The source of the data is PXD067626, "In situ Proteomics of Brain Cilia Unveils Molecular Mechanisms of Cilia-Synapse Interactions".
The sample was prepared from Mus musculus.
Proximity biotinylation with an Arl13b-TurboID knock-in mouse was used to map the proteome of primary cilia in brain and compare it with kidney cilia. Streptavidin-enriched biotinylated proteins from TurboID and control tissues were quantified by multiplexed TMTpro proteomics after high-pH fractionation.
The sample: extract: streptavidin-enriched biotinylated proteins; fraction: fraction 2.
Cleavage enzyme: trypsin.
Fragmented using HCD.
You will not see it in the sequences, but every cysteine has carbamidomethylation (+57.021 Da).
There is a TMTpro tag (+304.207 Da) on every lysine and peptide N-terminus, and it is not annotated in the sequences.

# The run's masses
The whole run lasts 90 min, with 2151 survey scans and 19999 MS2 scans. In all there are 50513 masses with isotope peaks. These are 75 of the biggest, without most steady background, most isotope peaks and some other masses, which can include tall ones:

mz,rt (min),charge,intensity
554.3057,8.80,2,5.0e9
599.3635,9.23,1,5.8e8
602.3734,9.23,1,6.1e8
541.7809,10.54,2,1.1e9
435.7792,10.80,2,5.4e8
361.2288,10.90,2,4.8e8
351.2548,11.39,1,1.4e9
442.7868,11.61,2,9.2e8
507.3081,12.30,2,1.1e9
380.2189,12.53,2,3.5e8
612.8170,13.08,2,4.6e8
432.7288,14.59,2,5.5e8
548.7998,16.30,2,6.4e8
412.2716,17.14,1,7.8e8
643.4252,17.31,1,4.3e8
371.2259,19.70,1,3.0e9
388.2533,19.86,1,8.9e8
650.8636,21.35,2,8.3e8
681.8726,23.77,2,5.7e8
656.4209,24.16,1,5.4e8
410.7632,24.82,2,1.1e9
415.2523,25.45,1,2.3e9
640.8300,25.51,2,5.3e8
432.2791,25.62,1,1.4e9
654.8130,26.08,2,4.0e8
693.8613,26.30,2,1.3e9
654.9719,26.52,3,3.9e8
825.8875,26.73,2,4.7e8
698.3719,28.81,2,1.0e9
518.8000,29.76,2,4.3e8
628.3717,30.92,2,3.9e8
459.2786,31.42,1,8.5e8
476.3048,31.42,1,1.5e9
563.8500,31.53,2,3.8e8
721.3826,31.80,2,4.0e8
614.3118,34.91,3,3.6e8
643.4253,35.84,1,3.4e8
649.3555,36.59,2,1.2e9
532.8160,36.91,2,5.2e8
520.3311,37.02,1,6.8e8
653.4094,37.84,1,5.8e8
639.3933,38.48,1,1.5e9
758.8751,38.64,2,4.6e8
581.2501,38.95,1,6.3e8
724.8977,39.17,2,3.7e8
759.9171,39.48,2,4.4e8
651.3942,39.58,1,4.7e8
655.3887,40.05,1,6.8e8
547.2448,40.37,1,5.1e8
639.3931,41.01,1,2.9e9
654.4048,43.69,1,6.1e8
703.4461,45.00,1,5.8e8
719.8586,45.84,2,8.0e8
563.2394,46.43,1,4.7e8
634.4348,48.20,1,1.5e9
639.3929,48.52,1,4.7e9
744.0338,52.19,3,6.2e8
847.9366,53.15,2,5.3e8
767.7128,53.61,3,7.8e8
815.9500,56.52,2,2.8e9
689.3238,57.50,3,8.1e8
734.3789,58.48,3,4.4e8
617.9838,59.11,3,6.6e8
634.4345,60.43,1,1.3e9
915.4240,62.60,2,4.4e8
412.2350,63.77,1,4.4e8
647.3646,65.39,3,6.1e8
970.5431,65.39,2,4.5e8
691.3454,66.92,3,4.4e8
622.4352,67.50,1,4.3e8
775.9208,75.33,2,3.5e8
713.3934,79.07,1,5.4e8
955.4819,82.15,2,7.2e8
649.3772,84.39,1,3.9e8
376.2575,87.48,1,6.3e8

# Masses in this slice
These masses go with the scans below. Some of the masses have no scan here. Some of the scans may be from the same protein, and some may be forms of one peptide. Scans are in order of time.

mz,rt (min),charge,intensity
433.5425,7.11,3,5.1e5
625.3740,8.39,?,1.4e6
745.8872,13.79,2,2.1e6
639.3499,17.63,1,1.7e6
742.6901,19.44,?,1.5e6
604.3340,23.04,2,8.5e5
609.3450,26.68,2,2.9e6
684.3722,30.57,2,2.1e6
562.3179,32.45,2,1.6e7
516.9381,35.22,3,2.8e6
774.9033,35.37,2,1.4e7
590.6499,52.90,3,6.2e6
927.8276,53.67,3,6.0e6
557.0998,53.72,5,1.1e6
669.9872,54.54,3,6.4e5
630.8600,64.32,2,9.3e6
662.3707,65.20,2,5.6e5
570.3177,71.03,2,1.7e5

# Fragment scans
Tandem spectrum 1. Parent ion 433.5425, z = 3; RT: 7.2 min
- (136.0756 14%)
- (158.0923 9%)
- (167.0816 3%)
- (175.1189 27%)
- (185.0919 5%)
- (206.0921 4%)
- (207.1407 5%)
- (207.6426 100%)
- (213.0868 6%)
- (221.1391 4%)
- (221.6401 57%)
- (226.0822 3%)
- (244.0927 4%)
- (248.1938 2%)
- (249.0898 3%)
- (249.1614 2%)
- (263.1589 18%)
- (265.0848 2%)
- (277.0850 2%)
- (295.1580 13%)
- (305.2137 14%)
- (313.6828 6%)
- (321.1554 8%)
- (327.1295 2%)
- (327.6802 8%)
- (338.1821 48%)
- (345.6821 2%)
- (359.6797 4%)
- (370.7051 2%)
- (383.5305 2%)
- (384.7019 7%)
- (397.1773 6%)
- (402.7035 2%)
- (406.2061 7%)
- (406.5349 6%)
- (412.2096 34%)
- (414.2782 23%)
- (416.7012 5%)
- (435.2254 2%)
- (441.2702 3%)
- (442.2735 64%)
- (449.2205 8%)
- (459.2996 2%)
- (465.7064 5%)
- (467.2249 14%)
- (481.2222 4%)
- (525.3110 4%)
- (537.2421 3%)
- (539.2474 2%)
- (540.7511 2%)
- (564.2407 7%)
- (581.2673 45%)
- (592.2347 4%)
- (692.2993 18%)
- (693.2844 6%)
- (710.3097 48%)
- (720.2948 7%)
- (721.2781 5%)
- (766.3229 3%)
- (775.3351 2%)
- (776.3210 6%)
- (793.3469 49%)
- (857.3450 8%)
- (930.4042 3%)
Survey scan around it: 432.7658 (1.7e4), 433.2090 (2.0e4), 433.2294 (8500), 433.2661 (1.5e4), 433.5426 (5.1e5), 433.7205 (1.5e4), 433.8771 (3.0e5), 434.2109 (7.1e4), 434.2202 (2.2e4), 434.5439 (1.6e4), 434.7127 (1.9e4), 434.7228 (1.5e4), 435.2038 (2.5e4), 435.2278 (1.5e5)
Peak labels:
* 136.0756 = imm Y
* 158.0923 = y1-NH3
* 175.1189 = y1
* 221.6401 = b1++
* 226.0822 = internal-EN-H2O
* 244.0927 = internal-EN
* 249.0898 = internal-M(+15.99)E-CO
* 277.0850 = internal-M(+15.99)E
* 295.1580 = b2++
* 305.2137 = intact tag
* 321.1554 = y2-NH3
* 338.1821 = y2
* 359.6797 = b3++
* 412.2096 = prec-CH4SO+++
* 414.2782 = a1
* 416.7012 = b4++
* 442.2735 = b1
* 467.2249 = y3
* 481.2222 = b5++
* 525.3110 = b2-CH4SO
* 564.2407 = y4-NH3
* 581.2673 = y4
* 692.2993 = y5-H2O
* 693.2844 = y5-NH3
* 710.3097 = y5
* 793.3469 = y6-CH4SO
* 857.3450 = y6
Candidate: HM(+15.99)ENEYR
ID confidence: secure
Close rivals: none

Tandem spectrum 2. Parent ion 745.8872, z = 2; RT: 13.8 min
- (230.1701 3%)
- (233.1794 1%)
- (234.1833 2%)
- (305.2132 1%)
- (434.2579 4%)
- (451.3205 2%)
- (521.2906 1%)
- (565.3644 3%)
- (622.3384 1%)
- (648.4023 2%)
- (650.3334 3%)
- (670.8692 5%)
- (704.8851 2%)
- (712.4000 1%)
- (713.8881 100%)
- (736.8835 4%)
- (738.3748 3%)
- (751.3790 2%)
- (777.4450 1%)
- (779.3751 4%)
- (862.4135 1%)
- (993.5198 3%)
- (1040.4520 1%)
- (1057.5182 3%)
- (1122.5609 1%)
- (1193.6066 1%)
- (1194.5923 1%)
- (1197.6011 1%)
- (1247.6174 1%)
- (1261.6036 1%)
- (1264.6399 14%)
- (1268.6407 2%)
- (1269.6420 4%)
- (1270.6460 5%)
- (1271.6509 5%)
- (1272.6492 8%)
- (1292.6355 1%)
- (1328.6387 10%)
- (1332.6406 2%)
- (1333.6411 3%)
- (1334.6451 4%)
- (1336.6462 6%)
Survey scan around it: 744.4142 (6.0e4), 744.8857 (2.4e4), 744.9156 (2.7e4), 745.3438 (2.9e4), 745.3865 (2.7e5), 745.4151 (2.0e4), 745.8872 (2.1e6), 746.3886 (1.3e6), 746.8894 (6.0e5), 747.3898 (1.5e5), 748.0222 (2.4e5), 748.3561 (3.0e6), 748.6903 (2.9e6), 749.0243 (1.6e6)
Peak labels:
* 305.2132 = intact tag
* 434.2579 = b1
* 451.3205 = y1
* 521.2906 = b2
* 565.3644 = y3
* 622.3384 = a3
* 648.4023 = y4-CH4SO
* 650.3334 = b3
* 712.4000 = y4
* 713.8881 = prec-CH4SO++
* 736.8835 = prec-H2O++
* 751.3790 = a4
* 777.4450 = y5-CH4SO
* 779.3751 = b4
* 862.4135 = b5-CH4SO
* 993.5198 = y7-CH4SO
* 1040.4520 = b7
* 1057.5182 = y7
Candidate: ESEEM(+15.99)GGK
ID confidence: probable
Close rivals: none

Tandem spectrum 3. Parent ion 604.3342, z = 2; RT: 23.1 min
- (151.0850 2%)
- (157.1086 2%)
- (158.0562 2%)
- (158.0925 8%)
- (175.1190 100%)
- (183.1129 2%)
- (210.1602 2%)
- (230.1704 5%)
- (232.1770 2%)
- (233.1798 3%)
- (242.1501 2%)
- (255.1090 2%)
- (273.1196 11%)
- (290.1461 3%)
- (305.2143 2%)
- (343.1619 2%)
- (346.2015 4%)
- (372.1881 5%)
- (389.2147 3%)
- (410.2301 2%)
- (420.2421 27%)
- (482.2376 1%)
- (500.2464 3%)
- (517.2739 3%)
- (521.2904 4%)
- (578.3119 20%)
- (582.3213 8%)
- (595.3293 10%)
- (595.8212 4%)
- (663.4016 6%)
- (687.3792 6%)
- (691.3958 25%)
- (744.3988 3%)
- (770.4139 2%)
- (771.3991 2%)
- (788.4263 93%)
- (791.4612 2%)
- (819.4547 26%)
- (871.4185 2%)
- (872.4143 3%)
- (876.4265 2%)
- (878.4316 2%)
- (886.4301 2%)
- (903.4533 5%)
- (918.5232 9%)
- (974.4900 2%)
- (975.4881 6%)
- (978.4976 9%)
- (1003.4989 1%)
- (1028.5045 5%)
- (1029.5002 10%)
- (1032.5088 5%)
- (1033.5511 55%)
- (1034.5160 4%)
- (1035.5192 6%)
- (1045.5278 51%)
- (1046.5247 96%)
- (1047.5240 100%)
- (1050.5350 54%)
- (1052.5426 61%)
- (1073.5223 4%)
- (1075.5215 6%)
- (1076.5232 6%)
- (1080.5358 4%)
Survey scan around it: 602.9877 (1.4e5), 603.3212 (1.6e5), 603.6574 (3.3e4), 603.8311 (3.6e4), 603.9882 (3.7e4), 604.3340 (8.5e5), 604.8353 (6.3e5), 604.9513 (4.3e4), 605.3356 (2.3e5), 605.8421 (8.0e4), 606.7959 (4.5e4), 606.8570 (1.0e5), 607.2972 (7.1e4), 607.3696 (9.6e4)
Peak labels:
* 157.1086 = y1-H2O
* 158.0925 = y1-NH3
* 175.1190 = y1
* 242.1501 = internal-IQ
* 273.1196 = y2-NH3
* 290.1461 = y2
* 305.2143 = intact tag
* 343.1619 = internal-QVD
* 372.1881 = y3-NH3
* 389.2147 = y3
* 420.2421 = b1
* 500.2464 = y4-NH3
* 517.2739 = y4
* 521.2904 = b2
* 578.3119 = b3
* 595.3293 = prec-H2O++
* 595.8212 = prec-NH3++
* 663.4016 = a4
* 687.3792 = y6
* 691.3958 = b4
* 770.4139 = y7-H2O
* 771.3991 = y7-NH3
* 788.4263 = y7
* 791.4612 = a5
* 819.4547 = b5
* 918.5232 = b6
* 1033.5511 = b7
Candidate: DTGIQVDR
ID confidence: secure
Close rivals: none

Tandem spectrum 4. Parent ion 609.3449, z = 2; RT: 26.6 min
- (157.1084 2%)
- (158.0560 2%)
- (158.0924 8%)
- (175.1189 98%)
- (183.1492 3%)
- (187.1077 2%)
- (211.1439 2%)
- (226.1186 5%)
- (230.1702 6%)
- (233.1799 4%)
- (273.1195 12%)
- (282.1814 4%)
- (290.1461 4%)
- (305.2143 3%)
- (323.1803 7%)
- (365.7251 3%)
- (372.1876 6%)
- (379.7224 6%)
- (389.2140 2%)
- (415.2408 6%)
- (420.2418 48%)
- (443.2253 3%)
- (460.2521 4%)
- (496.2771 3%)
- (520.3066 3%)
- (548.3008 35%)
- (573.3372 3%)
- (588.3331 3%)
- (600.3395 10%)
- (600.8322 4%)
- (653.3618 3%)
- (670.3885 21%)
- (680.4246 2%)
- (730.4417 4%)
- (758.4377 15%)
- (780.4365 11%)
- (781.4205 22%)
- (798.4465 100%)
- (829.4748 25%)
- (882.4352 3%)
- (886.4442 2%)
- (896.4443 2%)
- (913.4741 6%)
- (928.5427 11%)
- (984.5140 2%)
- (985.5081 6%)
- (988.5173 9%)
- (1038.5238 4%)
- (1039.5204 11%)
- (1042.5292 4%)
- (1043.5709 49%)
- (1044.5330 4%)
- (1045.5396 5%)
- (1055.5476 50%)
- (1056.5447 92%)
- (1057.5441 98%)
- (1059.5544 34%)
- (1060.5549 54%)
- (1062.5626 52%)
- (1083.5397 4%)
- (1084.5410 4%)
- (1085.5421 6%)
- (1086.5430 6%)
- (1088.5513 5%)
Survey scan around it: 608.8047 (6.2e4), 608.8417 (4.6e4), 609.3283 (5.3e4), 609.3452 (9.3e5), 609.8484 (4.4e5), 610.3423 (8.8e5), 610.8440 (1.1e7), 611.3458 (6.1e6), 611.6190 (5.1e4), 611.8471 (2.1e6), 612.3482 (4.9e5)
Peak labels:
* 157.1084 = y1-H2O
* 158.0924 = y1-NH3
* 175.1189 = y1
* 183.1492 = internal-PL-CO
* 211.1439 = internal-PL
* 226.1186 = internal-QP
* 273.1195 = y2-NH3
* 282.1814 = internal-PLA
* 290.1461 = y2
* 305.2143 = intact tag
* 372.1876 = y3-NH3
* 389.2140 = y3
* 420.2418 = b1
* 443.2253 = y4-NH3
* 460.2521 = y4
* 496.2771 = internal-PLAVD
* 520.3066 = a2
* 548.3008 = b2
* 573.3372 = y5
* 600.3395 = prec-H2O++
* 600.8322 = prec-NH3++
* 653.3618 = y6-NH3
* 670.3885 = y6
* 730.4417 = a4
* 758.4377 = b4
* 780.4365 = y7-H2O
* 781.4205 = y7-NH3
* 798.4465 = y7
* 829.4748 = b5
* 928.5427 = b6
* 1043.5709 = b7
Candidate: DQPLAVDR
ID confidence: secure
Close rivals: none

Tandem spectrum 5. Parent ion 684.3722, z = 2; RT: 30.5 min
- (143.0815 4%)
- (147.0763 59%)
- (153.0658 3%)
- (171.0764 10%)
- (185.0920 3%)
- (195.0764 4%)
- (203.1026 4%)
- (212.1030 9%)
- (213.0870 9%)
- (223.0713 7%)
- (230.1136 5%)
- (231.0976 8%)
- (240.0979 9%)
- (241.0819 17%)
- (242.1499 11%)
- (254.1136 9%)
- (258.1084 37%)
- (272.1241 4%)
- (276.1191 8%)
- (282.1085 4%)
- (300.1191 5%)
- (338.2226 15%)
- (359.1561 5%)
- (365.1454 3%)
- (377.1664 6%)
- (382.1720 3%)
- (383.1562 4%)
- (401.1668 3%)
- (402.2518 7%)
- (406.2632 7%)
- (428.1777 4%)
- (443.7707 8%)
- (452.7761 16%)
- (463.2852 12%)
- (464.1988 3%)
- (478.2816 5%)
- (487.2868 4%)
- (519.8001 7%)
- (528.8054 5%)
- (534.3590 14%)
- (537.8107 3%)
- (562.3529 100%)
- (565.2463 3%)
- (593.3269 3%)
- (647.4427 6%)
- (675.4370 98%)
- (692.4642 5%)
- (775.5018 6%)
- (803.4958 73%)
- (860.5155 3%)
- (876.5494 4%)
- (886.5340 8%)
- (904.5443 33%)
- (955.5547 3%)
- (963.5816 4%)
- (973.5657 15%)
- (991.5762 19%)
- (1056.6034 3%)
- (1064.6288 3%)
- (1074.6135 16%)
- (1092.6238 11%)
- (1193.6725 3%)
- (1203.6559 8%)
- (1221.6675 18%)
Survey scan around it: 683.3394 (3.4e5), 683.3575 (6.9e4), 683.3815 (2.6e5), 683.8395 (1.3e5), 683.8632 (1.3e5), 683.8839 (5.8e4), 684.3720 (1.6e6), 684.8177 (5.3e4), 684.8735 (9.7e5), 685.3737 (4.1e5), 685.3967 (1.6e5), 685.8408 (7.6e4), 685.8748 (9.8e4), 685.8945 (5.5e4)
Peak labels:
* 147.0763 = y1
* 203.1026 = internal-TE-CO
* 212.1030 = internal-QT-H2O
* 213.0870 = internal-TE-H2O
* 230.1136 = internal-QT
* 231.0976 = internal-TE
* 242.1499 = internal-IQ
* 258.1084 = y2-H2O
* 276.1191 = y2
* 359.1561 = y3-H2O
* 377.1664 = y3
* 406.2632 = b1
* 463.2852 = b2
* 464.1988 = y4
* 534.3590 = a3
* 562.3529 = b3
* 565.2463 = y5
* 647.4427 = a4
* 675.4370 = b4
* 775.5018 = a5
* 803.4958 = b5
* 876.5494 = a6
* 886.5340 = b6-H2O
* 904.5443 = b6
* 963.5816 = a7
* 973.5657 = b7-H2O
* 991.5762 = b7
* 1064.6288 = a8
* 1074.6135 = b8-H2O
* 1092.6238 = b8
* 1193.6725 = a9
* 1203.6559 = b9-H2O
* 1221.6675 = b9
Candidate: TGVIQTSTEQ
ID confidence: secure
Close rivals: none

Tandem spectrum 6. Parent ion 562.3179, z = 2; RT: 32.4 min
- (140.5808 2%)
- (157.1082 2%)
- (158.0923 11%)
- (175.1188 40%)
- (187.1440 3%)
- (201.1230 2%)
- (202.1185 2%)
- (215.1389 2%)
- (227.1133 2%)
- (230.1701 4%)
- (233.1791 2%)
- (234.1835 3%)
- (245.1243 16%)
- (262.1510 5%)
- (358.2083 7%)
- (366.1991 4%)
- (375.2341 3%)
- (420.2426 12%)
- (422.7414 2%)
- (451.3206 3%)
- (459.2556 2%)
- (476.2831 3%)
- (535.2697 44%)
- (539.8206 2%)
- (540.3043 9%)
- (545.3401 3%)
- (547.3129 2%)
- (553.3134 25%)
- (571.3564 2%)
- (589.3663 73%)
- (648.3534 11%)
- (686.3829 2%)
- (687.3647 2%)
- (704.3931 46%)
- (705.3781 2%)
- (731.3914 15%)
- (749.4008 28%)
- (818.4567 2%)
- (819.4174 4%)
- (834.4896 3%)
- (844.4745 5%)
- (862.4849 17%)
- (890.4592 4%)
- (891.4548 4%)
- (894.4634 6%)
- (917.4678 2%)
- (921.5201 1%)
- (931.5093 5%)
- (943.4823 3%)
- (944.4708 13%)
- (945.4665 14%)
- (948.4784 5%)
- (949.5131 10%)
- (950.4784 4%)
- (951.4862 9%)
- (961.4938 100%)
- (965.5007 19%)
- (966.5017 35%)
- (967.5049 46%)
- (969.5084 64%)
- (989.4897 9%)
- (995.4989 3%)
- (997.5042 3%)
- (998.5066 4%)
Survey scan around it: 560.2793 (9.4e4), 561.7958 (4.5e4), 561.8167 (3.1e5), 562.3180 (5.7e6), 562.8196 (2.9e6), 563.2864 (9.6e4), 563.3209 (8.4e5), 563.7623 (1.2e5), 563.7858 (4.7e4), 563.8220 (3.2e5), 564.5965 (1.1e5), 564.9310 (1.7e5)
Peak labels:
* 157.1082 = y1-H2O
* 158.0923 = y1-NH3
* 175.1188 = y1
* 187.1440 = internal-LT-CO
* 201.1230 = internal-LS
* 215.1389 = internal-LT
* 245.1243 = y2-NH3
* 262.1510 = y2
* 358.2083 = y3-NH3
* 375.2341 = y3
* 420.2426 = b1
* 459.2556 = y4-NH3
* 476.2831 = y4
* 535.2697 = b2
* 553.3134 = prec-H2O++
* 571.3564 = y5-H2O
* 589.3663 = y5
* 648.3534 = b3
* 686.3829 = y6-H2O
* 687.3647 = y6-NH3
* 704.3931 = y6
* 731.3914 = b4-H2O
* 749.4008 = b4
* 834.4896 = a5
* 844.4745 = b5-H2O
* 862.4849 = b5
* 921.5201 = a6
* 931.5093 = b6-H2O
* 949.5131 = b6
Candidate: DDLTLSR
ID confidence: secure
Close rivals: none

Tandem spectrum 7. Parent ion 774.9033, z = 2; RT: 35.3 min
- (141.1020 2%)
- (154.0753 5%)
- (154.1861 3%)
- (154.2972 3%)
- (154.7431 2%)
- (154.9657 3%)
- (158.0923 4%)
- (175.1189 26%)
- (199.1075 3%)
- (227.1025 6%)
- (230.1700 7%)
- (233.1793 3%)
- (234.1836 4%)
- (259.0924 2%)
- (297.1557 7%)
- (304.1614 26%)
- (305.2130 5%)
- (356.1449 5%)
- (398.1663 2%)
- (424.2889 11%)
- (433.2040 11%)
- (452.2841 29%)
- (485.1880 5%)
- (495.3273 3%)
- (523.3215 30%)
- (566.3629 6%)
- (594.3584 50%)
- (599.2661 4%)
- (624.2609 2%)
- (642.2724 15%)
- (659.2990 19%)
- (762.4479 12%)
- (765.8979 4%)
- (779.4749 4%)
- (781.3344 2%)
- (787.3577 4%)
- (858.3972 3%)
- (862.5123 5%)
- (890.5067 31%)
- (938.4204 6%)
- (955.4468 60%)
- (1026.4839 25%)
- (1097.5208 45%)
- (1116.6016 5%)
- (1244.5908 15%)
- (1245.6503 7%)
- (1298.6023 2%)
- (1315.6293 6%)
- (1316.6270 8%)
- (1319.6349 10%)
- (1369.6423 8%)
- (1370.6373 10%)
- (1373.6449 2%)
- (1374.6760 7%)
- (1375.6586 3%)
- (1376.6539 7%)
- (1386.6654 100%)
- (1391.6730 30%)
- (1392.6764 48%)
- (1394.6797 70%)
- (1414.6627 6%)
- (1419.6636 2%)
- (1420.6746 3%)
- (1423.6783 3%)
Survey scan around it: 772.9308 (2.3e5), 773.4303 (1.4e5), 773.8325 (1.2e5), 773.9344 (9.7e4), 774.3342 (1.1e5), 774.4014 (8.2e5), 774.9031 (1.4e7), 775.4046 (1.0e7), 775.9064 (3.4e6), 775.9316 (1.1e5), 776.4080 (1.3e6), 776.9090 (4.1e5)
Peak labels:
* 158.0923 = y1-NH3
* 175.1189 = y1
* 199.1075 = internal-PE-CO
* 227.1025 = internal-PE
* 259.0924 = internal-EE
* 297.1557 = internal-PAQ
* 304.1614 = y2
* 305.2130 = intact tag
* 356.1449 = internal-PEE
* 424.2889 = a1
* 433.2040 = y3
* 452.2841 = b1
* 485.1880 = internal-PEEE
* 495.3273 = a2
* 523.3215 = b2
* 566.3629 = a3
* 594.3584 = b3
* 642.2724 = y5-NH3
* 659.2990 = y5
* 762.4479 = b5
* 765.8979 = prec-H2O++
* 787.3577 = y6
* 858.3972 = y7
* 862.5123 = a6
* 890.5067 = b6
* 938.4204 = y8-NH3
* 955.4468 = y8
* 1026.4839 = y9
* 1097.5208 = y10
* 1116.6016 = b8
* 1245.6503 = b9
* 1374.6760 = b10
Candidate: FAAPAQPEEER
ID confidence: secure
Close rivals: none

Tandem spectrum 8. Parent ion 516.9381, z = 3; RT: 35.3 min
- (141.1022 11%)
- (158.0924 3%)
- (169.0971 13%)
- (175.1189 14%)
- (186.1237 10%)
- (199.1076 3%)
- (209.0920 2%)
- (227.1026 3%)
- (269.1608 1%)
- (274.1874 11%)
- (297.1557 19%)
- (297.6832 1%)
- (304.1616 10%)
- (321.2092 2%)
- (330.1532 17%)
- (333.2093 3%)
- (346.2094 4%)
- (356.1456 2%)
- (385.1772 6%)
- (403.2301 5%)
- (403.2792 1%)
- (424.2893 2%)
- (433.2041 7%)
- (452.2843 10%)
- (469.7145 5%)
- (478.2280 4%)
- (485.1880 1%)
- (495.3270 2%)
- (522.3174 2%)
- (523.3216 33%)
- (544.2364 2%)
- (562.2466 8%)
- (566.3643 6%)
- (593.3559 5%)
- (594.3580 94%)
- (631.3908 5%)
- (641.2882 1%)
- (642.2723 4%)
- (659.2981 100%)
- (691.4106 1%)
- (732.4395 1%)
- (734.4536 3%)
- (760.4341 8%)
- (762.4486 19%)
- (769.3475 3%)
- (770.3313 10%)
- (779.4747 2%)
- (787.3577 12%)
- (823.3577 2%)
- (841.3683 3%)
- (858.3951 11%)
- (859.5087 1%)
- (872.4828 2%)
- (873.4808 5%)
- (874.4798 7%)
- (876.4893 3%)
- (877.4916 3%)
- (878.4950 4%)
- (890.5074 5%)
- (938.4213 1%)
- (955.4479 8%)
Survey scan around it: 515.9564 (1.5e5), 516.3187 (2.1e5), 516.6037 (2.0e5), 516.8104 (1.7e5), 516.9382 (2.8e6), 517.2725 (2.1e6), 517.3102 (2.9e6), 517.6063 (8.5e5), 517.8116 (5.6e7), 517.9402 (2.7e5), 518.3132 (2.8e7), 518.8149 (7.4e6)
Same neutral mass as scan 7, at another charge and at about the same time. The peaks in common include that scan's b6, y1, y2, y3, y5, y6, y7 and y8.
Peak labels:
* 141.1022 = internal-AP-CO
* 158.0924 = y1-NH3
* 169.0971 = internal-AP
* 175.1189 = y1
* 199.1076 = internal-PE-CO
* 209.0920 = internal-PE-H2O
* 227.1026 = internal-PE
* 297.1557 = internal-PAQ
* 304.1616 = y2
* 330.1532 = y5++
* 356.1456 = internal-PEE
* 385.1772 = y6-H2O++
* 424.2893 = a1
* 433.2041 = y3
* 452.2843 = b1
* 469.7145 = y8-NH3++
* 478.2280 = y8++
* 485.1880 = internal-PEEE
* 495.3270 = a2
* 523.3216 = b2
* 544.2364 = y4-H2O
* 562.2466 = y4
* 566.3643 = a3
* 594.3580 = b3
* 641.2882 = y5-H2O
* 642.2723 = y5-NH3
* 659.2981 = y5
* 691.4106 = b4
* 734.4536 = a5
* 762.4486 = b5
* 769.3475 = y6-H2O
* 770.3313 = y6-NH3
* 787.3577 = y6
* 841.3683 = y7-NH3
* 858.3951 = y7
* 873.4808 = b6-NH3
* 890.5074 = b6
* 938.4213 = y8-NH3
* 955.4479 = y8
Candidate: FAAPAQPEEER
ID confidence: secure
Close rivals: none

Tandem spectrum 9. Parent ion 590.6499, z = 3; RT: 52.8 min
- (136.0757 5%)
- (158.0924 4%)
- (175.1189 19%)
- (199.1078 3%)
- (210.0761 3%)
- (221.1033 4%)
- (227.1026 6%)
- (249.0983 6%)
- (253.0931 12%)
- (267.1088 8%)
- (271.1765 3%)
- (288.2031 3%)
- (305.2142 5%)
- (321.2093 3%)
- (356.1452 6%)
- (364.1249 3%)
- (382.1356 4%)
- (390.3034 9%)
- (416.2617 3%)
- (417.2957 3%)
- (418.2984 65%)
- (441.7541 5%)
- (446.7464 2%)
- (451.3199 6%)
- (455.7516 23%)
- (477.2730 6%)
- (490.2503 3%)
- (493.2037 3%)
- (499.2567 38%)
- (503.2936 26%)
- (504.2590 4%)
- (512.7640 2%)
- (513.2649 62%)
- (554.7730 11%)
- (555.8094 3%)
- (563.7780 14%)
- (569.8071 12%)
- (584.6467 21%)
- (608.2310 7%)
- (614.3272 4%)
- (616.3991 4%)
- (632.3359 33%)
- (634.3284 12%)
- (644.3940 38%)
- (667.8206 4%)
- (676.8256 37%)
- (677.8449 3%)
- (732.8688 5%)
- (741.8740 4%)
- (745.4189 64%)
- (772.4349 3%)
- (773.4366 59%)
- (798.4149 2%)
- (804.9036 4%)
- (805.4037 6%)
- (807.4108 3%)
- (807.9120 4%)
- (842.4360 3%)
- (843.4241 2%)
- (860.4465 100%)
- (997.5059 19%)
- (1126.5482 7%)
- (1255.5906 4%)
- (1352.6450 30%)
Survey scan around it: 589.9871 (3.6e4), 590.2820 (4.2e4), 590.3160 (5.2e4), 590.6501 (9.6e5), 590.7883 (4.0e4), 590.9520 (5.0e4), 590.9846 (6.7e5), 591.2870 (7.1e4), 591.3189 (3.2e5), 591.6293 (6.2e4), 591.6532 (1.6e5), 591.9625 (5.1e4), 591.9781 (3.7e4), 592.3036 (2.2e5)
Peak labels:
* 158.0924 = y1-NH3
* 175.1189 = y1
* 199.1078 = internal-PE-CO
* 227.1026 = internal-PE
* 249.0983 = internal-EH-H2O
* 253.0931 = internal-HD
* 267.1088 = internal-EH
* 271.1765 = y2-NH3
* 288.2031 = y2
* 305.2142 = intact tag
* 356.1452 = internal-PEE
* 364.1249 = internal-EHD-H2O
* 382.1356 = internal-EHD
* 390.3034 = a1
* 416.2617 = y3
* 418.2984 = b1
* 446.7464 = b5-H2O++
* 455.7516 = b5++
* 490.2503 = y8-H2O++
* 493.2037 = internal-PEEH
* 499.2567 = y8++
* 503.2936 = y4
* 504.2590 = b6-H2O++
* 513.2649 = b6++
* 554.7730 = y9-H2O++
* 563.7780 = y9++
* 569.8071 = b7++
* 584.6467 = prec-H2O+++
* 608.2310 = internal-PEEHD
* 614.3272 = y5-H2O
* 616.3991 = a3
* 632.3359 = y5
* 634.3284 = b8++
* 644.3940 = b3
* 667.8206 = y11-H2O++
* 676.8256 = y11++
* 677.8449 = b9++
* 732.8688 = b10-H2O++
* 741.8740 = b10++
* 745.4189 = y6
* 773.4366 = b4
* 798.4149 = b11++
* 842.4360 = y7-H2O
* 843.4241 = y7-NH3
* 860.4465 = y7
* 997.5059 = y8
* 1126.5482 = y9
* 1255.5906 = y10
* 1352.6450 = y11
Candidate: IPEEHDLESQIR
ID confidence: secure
Close rivals: none

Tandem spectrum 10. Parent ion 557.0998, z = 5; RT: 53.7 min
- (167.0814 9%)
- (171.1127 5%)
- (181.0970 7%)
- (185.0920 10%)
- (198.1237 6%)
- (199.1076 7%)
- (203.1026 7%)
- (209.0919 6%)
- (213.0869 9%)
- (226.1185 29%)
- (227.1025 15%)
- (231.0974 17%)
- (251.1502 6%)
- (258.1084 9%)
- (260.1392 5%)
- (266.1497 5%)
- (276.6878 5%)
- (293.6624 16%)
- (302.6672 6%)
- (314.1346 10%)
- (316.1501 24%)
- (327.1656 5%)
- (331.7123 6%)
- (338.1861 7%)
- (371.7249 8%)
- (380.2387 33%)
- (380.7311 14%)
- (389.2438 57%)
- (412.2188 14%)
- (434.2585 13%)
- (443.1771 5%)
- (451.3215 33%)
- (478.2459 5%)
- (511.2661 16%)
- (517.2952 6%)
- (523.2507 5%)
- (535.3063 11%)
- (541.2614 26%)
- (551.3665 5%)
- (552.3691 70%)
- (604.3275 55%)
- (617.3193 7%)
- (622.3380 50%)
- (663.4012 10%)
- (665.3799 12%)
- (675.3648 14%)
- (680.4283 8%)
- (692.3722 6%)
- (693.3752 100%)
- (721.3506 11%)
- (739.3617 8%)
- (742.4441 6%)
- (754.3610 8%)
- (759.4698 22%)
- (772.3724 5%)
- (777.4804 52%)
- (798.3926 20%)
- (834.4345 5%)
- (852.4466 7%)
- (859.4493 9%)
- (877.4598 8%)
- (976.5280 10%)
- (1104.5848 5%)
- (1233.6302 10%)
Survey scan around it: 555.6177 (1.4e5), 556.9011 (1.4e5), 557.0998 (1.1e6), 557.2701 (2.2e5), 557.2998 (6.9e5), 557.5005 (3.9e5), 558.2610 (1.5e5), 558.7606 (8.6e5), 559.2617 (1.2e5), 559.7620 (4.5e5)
Peak labels:
* 167.0814 = internal-PS-H2O
* 171.1127 = internal-PT-CO
* 181.0970 = internal-PT-H2O
* 185.0920 = internal-PS
* 198.1237 = internal-PQ-CO
* 199.1076 = internal-PT
* 203.1026 = internal-TE-CO
* 209.0919 = internal-EP-H2O
* 213.0869 = internal-TE-H2O
* 226.1185 = internal-PQ
* 227.1025 = internal-EP
* 231.0974 = internal-TE
* 258.1084 = internal-QE
* 276.6878 = y2++
* 327.1656 = internal-PQT
* 331.7123 = y3-H2O++
* 380.2387 = y4-H2O++
* 380.7311 = y4-NH3++
* 389.2438 = y4++
* 412.2188 = internal-PSVQ
* 434.2585 = b1
* 451.3215 = y1
* 517.2952 = b2-H2O
* 535.3063 = b2
* 541.2614 = internal-PSVQE
* 552.3691 = y2
* 604.3275 = b3-H2O
* 622.3380 = b3
* 663.4012 = y3-NH3
* 665.3799 = a4
* 675.3648 = b4-H2O
* 680.4283 = y3
* 693.3752 = b4
* 759.4698 = y4-H2O
* 777.4804 = y4
* 859.4493 = b6-H2O
* 877.4598 = b6
* 976.5280 = b7
* 1104.5848 = b8
* 1233.6302 = b9
Candidate: ETSAPSVQEPTLTETEPQTK
ID confidence: secure
Close rivals: none

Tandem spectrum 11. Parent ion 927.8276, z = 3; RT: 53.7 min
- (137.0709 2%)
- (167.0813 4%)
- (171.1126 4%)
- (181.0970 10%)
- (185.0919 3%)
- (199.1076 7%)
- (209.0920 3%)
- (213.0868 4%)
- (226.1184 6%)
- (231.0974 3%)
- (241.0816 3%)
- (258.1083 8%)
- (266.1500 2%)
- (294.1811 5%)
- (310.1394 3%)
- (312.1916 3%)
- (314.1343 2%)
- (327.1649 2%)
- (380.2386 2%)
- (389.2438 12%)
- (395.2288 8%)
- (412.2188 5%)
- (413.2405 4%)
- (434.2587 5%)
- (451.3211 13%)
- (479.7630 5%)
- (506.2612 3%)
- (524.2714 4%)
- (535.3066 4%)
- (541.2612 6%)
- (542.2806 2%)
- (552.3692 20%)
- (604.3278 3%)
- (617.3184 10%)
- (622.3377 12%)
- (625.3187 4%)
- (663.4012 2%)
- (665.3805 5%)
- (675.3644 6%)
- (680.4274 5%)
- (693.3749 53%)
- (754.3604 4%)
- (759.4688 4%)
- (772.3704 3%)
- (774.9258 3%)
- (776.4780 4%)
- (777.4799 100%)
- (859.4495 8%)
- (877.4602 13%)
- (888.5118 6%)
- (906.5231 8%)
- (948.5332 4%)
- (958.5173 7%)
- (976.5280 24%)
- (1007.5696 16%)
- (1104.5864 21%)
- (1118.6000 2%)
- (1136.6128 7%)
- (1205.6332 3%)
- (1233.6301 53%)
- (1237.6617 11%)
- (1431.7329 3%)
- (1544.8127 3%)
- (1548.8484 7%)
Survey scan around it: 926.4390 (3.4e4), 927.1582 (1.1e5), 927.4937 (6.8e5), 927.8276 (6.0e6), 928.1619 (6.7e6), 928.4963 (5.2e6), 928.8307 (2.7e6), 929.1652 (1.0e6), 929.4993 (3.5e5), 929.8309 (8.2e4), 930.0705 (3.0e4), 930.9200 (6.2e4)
Same neutral mass as scan 10, in a different charge state and at about the same time. Shared peaks include that scan's b7, b8, b9, y1, y2, y3, y4 and y4++.
Peak labels:
* 167.0813 = internal-PS-H2O
* 171.1126 = internal-PT-CO
* 181.0970 = internal-PT-H2O
* 185.0919 = internal-PS
* 199.1076 = internal-PT
* 213.0868 = internal-TE-H2O
* 226.1184 = internal-PQ
* 231.0974 = internal-TE
* 258.1083 = internal-QE
* 294.1811 = internal-PTL-H2O
* 312.1916 = internal-PTL
* 327.1649 = internal-PQT
* 380.2386 = y4-H2O++
* 389.2438 = y4++
* 412.2188 = internal-PSVQ
* 413.2405 = internal-PTLT
* 434.2587 = b1
* 451.3211 = y1
* 535.3066 = b2
* 541.2612 = internal-PSVQE
* 542.2806 = internal-PTLTE
* 552.3692 = y2
* 604.3278 = b3-H2O
* 622.3377 = b3
* 663.4012 = y3-NH3
* 665.3805 = a4
* 675.3644 = b4-H2O
* 680.4274 = y3
* 693.3749 = b4
* 759.4688 = y4-H2O
* 774.9258 = y11++
* 777.4799 = y4
* 859.4495 = b6-H2O
* 877.4602 = b6
* 888.5118 = y5-H2O
* 906.5231 = y5
* 948.5332 = a7
* 958.5173 = b7-H2O
* 976.5280 = b7
* 1007.5696 = y6
* 1104.5864 = b8
* 1118.6000 = y7-H2O
* 1136.6128 = y7
* 1205.6332 = a9
* 1233.6301 = b9
* 1237.6617 = y8
* 1431.7329 = b11
* 1544.8127 = b12
* 1548.8484 = y11
Candidate: ETSAPSVQEPTLTETEPQTK
ID confidence: secure
Close rivals: none

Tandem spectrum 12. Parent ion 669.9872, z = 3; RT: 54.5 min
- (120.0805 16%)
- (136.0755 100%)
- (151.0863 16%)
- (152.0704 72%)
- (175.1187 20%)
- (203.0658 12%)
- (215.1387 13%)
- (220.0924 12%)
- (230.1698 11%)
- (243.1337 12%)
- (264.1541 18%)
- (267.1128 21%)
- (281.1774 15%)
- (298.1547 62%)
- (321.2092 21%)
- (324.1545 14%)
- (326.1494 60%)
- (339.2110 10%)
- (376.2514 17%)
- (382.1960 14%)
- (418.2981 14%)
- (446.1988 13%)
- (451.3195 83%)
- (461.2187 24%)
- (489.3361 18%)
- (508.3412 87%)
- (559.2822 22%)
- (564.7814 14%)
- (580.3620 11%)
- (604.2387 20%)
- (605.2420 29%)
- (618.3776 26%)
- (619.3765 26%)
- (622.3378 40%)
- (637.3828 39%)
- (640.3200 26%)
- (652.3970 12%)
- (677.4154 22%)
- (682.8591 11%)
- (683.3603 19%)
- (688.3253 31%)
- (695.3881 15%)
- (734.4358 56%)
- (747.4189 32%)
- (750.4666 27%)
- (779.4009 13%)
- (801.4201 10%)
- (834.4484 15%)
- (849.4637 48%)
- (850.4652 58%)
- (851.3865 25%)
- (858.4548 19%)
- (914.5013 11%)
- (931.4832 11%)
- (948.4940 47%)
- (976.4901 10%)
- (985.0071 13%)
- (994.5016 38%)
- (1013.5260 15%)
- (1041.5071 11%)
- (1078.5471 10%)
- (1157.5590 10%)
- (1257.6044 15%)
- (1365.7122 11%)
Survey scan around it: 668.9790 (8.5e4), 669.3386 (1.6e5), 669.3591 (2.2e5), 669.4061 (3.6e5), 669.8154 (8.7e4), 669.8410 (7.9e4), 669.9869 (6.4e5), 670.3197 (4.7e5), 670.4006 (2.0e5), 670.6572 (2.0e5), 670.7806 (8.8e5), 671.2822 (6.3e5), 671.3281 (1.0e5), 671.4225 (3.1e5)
Peak labels:
* 136.0755 = imm Y
* 175.1187 = y1
* 446.1988 = y4
* 559.2822 = y5
* 622.3378 = b3
* 688.3253 = y6
* 851.3865 = y7
* 976.4901 = b7-H2O
* 994.5016 = b7
* 1157.5590 = b8
Candidate: STELGSDYYELSDS(-18.01)R
ID confidence: outside chance
Close rivals: STELGSDYYELS(-18.01)DSR (outside chance); STELGSDYYELSD(-18.01)SR (outside chance)

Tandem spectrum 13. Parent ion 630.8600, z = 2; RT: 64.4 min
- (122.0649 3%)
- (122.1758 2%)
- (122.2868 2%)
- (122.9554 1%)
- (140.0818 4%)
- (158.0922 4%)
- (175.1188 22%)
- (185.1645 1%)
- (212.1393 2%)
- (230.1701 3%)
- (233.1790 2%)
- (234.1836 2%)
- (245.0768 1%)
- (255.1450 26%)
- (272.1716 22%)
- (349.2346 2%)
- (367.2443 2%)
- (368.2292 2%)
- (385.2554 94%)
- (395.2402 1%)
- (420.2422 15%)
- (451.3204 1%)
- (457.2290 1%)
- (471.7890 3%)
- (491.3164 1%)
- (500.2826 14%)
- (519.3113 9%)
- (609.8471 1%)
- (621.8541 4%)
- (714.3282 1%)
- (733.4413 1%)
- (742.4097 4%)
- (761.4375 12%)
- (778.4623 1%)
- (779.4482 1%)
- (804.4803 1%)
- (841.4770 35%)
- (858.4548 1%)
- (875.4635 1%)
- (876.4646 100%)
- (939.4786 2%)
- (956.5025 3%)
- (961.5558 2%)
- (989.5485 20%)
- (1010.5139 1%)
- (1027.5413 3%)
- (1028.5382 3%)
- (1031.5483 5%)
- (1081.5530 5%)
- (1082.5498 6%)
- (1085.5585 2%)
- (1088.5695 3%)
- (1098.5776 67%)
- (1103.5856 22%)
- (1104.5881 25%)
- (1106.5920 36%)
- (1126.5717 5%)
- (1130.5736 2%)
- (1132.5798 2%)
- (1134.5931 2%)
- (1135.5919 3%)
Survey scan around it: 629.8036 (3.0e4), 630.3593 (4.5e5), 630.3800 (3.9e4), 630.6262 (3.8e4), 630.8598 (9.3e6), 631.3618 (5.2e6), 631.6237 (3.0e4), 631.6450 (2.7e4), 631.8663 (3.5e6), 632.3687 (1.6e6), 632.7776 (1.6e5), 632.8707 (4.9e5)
Peak labels:
* 158.0922 = y1-NH3
* 175.1188 = y1
* 245.0768 = internal-ED
* 255.1450 = y2-NH3
* 272.1716 = y2
* 367.2443 = y3-H2O
* 368.2292 = y3-NH3
* 385.2554 = y3
* 420.2422 = b1
* 457.2290 = internal-VLED
* 491.3164 = a2
* 500.2826 = y4
* 519.3113 = b2
* 621.8541 = prec-H2O++
* 733.4413 = a4
* 742.4097 = y6
* 761.4375 = b4
* 841.4770 = y7
* 858.4548 = b5-H2O
* 876.4646 = b5
* 961.5558 = a6
* 989.5485 = b6
Candidate: DVLEDIPR
ID confidence: secure
Close rivals: none

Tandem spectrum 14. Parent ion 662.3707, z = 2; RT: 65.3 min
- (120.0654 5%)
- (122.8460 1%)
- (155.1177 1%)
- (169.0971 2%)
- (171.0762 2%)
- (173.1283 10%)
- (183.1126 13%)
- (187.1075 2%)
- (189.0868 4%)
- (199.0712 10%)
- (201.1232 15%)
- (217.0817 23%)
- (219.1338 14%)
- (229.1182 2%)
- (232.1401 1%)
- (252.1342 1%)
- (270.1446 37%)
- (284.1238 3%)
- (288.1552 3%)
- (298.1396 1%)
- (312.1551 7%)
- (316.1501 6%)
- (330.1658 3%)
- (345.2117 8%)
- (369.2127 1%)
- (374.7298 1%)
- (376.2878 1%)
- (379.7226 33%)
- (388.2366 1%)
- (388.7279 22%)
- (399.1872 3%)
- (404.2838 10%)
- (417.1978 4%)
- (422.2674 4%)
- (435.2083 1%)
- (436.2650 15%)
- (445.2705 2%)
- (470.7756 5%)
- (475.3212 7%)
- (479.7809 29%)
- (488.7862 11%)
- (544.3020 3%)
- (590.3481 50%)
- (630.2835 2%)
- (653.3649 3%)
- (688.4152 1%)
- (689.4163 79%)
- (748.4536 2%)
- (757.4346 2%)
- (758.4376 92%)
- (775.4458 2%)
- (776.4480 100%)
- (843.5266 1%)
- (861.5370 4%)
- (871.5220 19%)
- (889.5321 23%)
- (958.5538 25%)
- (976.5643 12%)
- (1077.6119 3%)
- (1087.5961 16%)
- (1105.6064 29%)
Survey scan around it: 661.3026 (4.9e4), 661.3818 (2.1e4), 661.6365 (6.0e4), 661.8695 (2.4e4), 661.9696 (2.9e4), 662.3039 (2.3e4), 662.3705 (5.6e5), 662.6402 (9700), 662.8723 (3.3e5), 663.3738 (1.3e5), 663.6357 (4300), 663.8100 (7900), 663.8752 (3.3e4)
Peak labels:
* 120.0654 = y1
* 169.0971 = internal-VS-H2O
* 187.1075 = internal-VS
* 189.0868 = internal-SE-CO
* 199.0712 = internal-SE-H2O
* 201.1232 = y2-H2O
* 217.0817 = internal-SE
* 219.1338 = y2
* 229.1182 = internal-EV
* 270.1446 = internal-SIS-H2O
* 288.1552 = internal-SIS
* 298.1396 = internal-SEV-H2O
* 316.1501 = internal-SEV
* 330.1658 = y3-H2O
* 376.2878 = a1
* 404.2838 = b1
* 417.1978 = y4-H2O
* 435.2083 = y4
* 475.3212 = b2
* 590.3481 = b3
* 653.3649 = prec-H2O++
* 689.4163 = b4
* 748.4536 = a5
* 758.4376 = b5-H2O
* 776.4480 = b5
* 861.5370 = a6
* 871.5220 = b6-H2O
* 889.5321 = b6
* 958.5538 = b7-H2O
* 976.5643 = b7
* 1077.6119 = a8
* 1087.5961 = b8-H2O
* 1105.6064 = b8
Candidate: VADVSISEVT
ID confidence: secure
Close rivals: none

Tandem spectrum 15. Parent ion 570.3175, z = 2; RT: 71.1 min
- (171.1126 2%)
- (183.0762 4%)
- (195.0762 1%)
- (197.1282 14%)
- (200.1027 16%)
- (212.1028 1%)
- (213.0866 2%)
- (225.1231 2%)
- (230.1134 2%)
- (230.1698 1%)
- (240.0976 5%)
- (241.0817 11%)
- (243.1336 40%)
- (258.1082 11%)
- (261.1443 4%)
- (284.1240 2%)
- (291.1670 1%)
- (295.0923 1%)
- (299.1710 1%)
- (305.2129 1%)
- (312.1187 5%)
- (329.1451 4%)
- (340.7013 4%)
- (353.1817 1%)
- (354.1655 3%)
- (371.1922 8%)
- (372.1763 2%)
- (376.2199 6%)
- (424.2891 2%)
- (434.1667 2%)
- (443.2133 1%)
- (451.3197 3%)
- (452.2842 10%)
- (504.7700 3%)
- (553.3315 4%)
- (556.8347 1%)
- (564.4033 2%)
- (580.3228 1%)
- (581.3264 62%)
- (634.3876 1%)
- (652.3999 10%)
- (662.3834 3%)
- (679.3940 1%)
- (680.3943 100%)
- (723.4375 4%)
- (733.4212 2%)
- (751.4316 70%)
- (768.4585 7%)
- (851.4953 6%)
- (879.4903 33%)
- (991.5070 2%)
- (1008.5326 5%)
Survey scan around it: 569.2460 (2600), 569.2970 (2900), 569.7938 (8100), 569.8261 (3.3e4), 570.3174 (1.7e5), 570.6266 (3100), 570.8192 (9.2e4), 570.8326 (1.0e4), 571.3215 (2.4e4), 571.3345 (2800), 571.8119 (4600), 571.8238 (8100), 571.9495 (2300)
Peak labels:
* 171.1126 = internal-VA
* 200.1027 = internal-AQ
* 230.1134 = internal-QE-CO
* 240.0976 = internal-QE-H2O
* 243.1336 = y2-H2O
* 258.1082 = internal-QE
* 261.1443 = y2
* 299.1710 = internal-VAQ
* 305.2129 = intact tag
* 329.1451 = internal-AQE
* 371.1922 = y3-H2O
* 372.1763 = y3-NH3
* 424.2891 = a1
* 443.2133 = y4-NH3
* 452.2842 = b1
* 553.3315 = a2
* 581.3264 = b2
* 652.3999 = a3
* 662.3834 = b3-H2O
* 680.3943 = b3
* 723.4375 = a4
* 733.4212 = b4-H2O
* 751.4316 = b4
* 851.4953 = a5
* 879.4903 = b5
* 991.5070 = b6-NH3
* 1008.5326 = b6
Candidate: FEVAQEL
ID confidence: secure
Close rivals: none

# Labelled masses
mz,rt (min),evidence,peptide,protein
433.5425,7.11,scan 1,HM(+15.99)ENEYR,Nos1
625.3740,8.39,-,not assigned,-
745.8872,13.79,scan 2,ESEEM(+15.99)GGK,Map2
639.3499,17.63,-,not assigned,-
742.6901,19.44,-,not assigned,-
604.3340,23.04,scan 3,DTGIQVDR,Nos1
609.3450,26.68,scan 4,DQPLAVDR,Nos1
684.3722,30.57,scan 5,TGVIQTSTEQ,Map2
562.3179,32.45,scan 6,DDLTLSR,Map2
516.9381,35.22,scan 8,FAAPAQPEEER,Map2
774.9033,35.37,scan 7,FAAPAQPEEER,Map2
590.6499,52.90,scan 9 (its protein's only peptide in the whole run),IPEEHDLESQIR,Rptor (rests on one peptide)
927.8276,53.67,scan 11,ETSAPSVQEPTLTETEPQTK,Map2
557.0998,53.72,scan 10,ETSAPSVQEPTLTETEPQTK,Map2
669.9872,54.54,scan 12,STELGSDYYELSDS(-18.01)R (site uncertain),Map2
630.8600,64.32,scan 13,DVLEDIPR,Map2
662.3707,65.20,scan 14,VADVSISEVT,Map2
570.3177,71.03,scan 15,FEVAQEL,Map2

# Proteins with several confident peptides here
- Scans 1, 3 and 4: 3 peptides of Nitric oxide synthase 1 (Nos1, Q9Z0J4). These scans cover residues 144-151, 230-237 and 661-667 of its 1429 residues.
- Scans 2, 5, 6, 7, 8, 10, 11, 12, 13, 14 and 15: 9 peptides of Microtubule-associated protein 2 (Map2, P20357). These scans cover residues 294-301, 378-387, 420-439, 466-475, 583-597, 680-686, 981-988, 1078-1084 and 1317-1327 of its 1828 residues.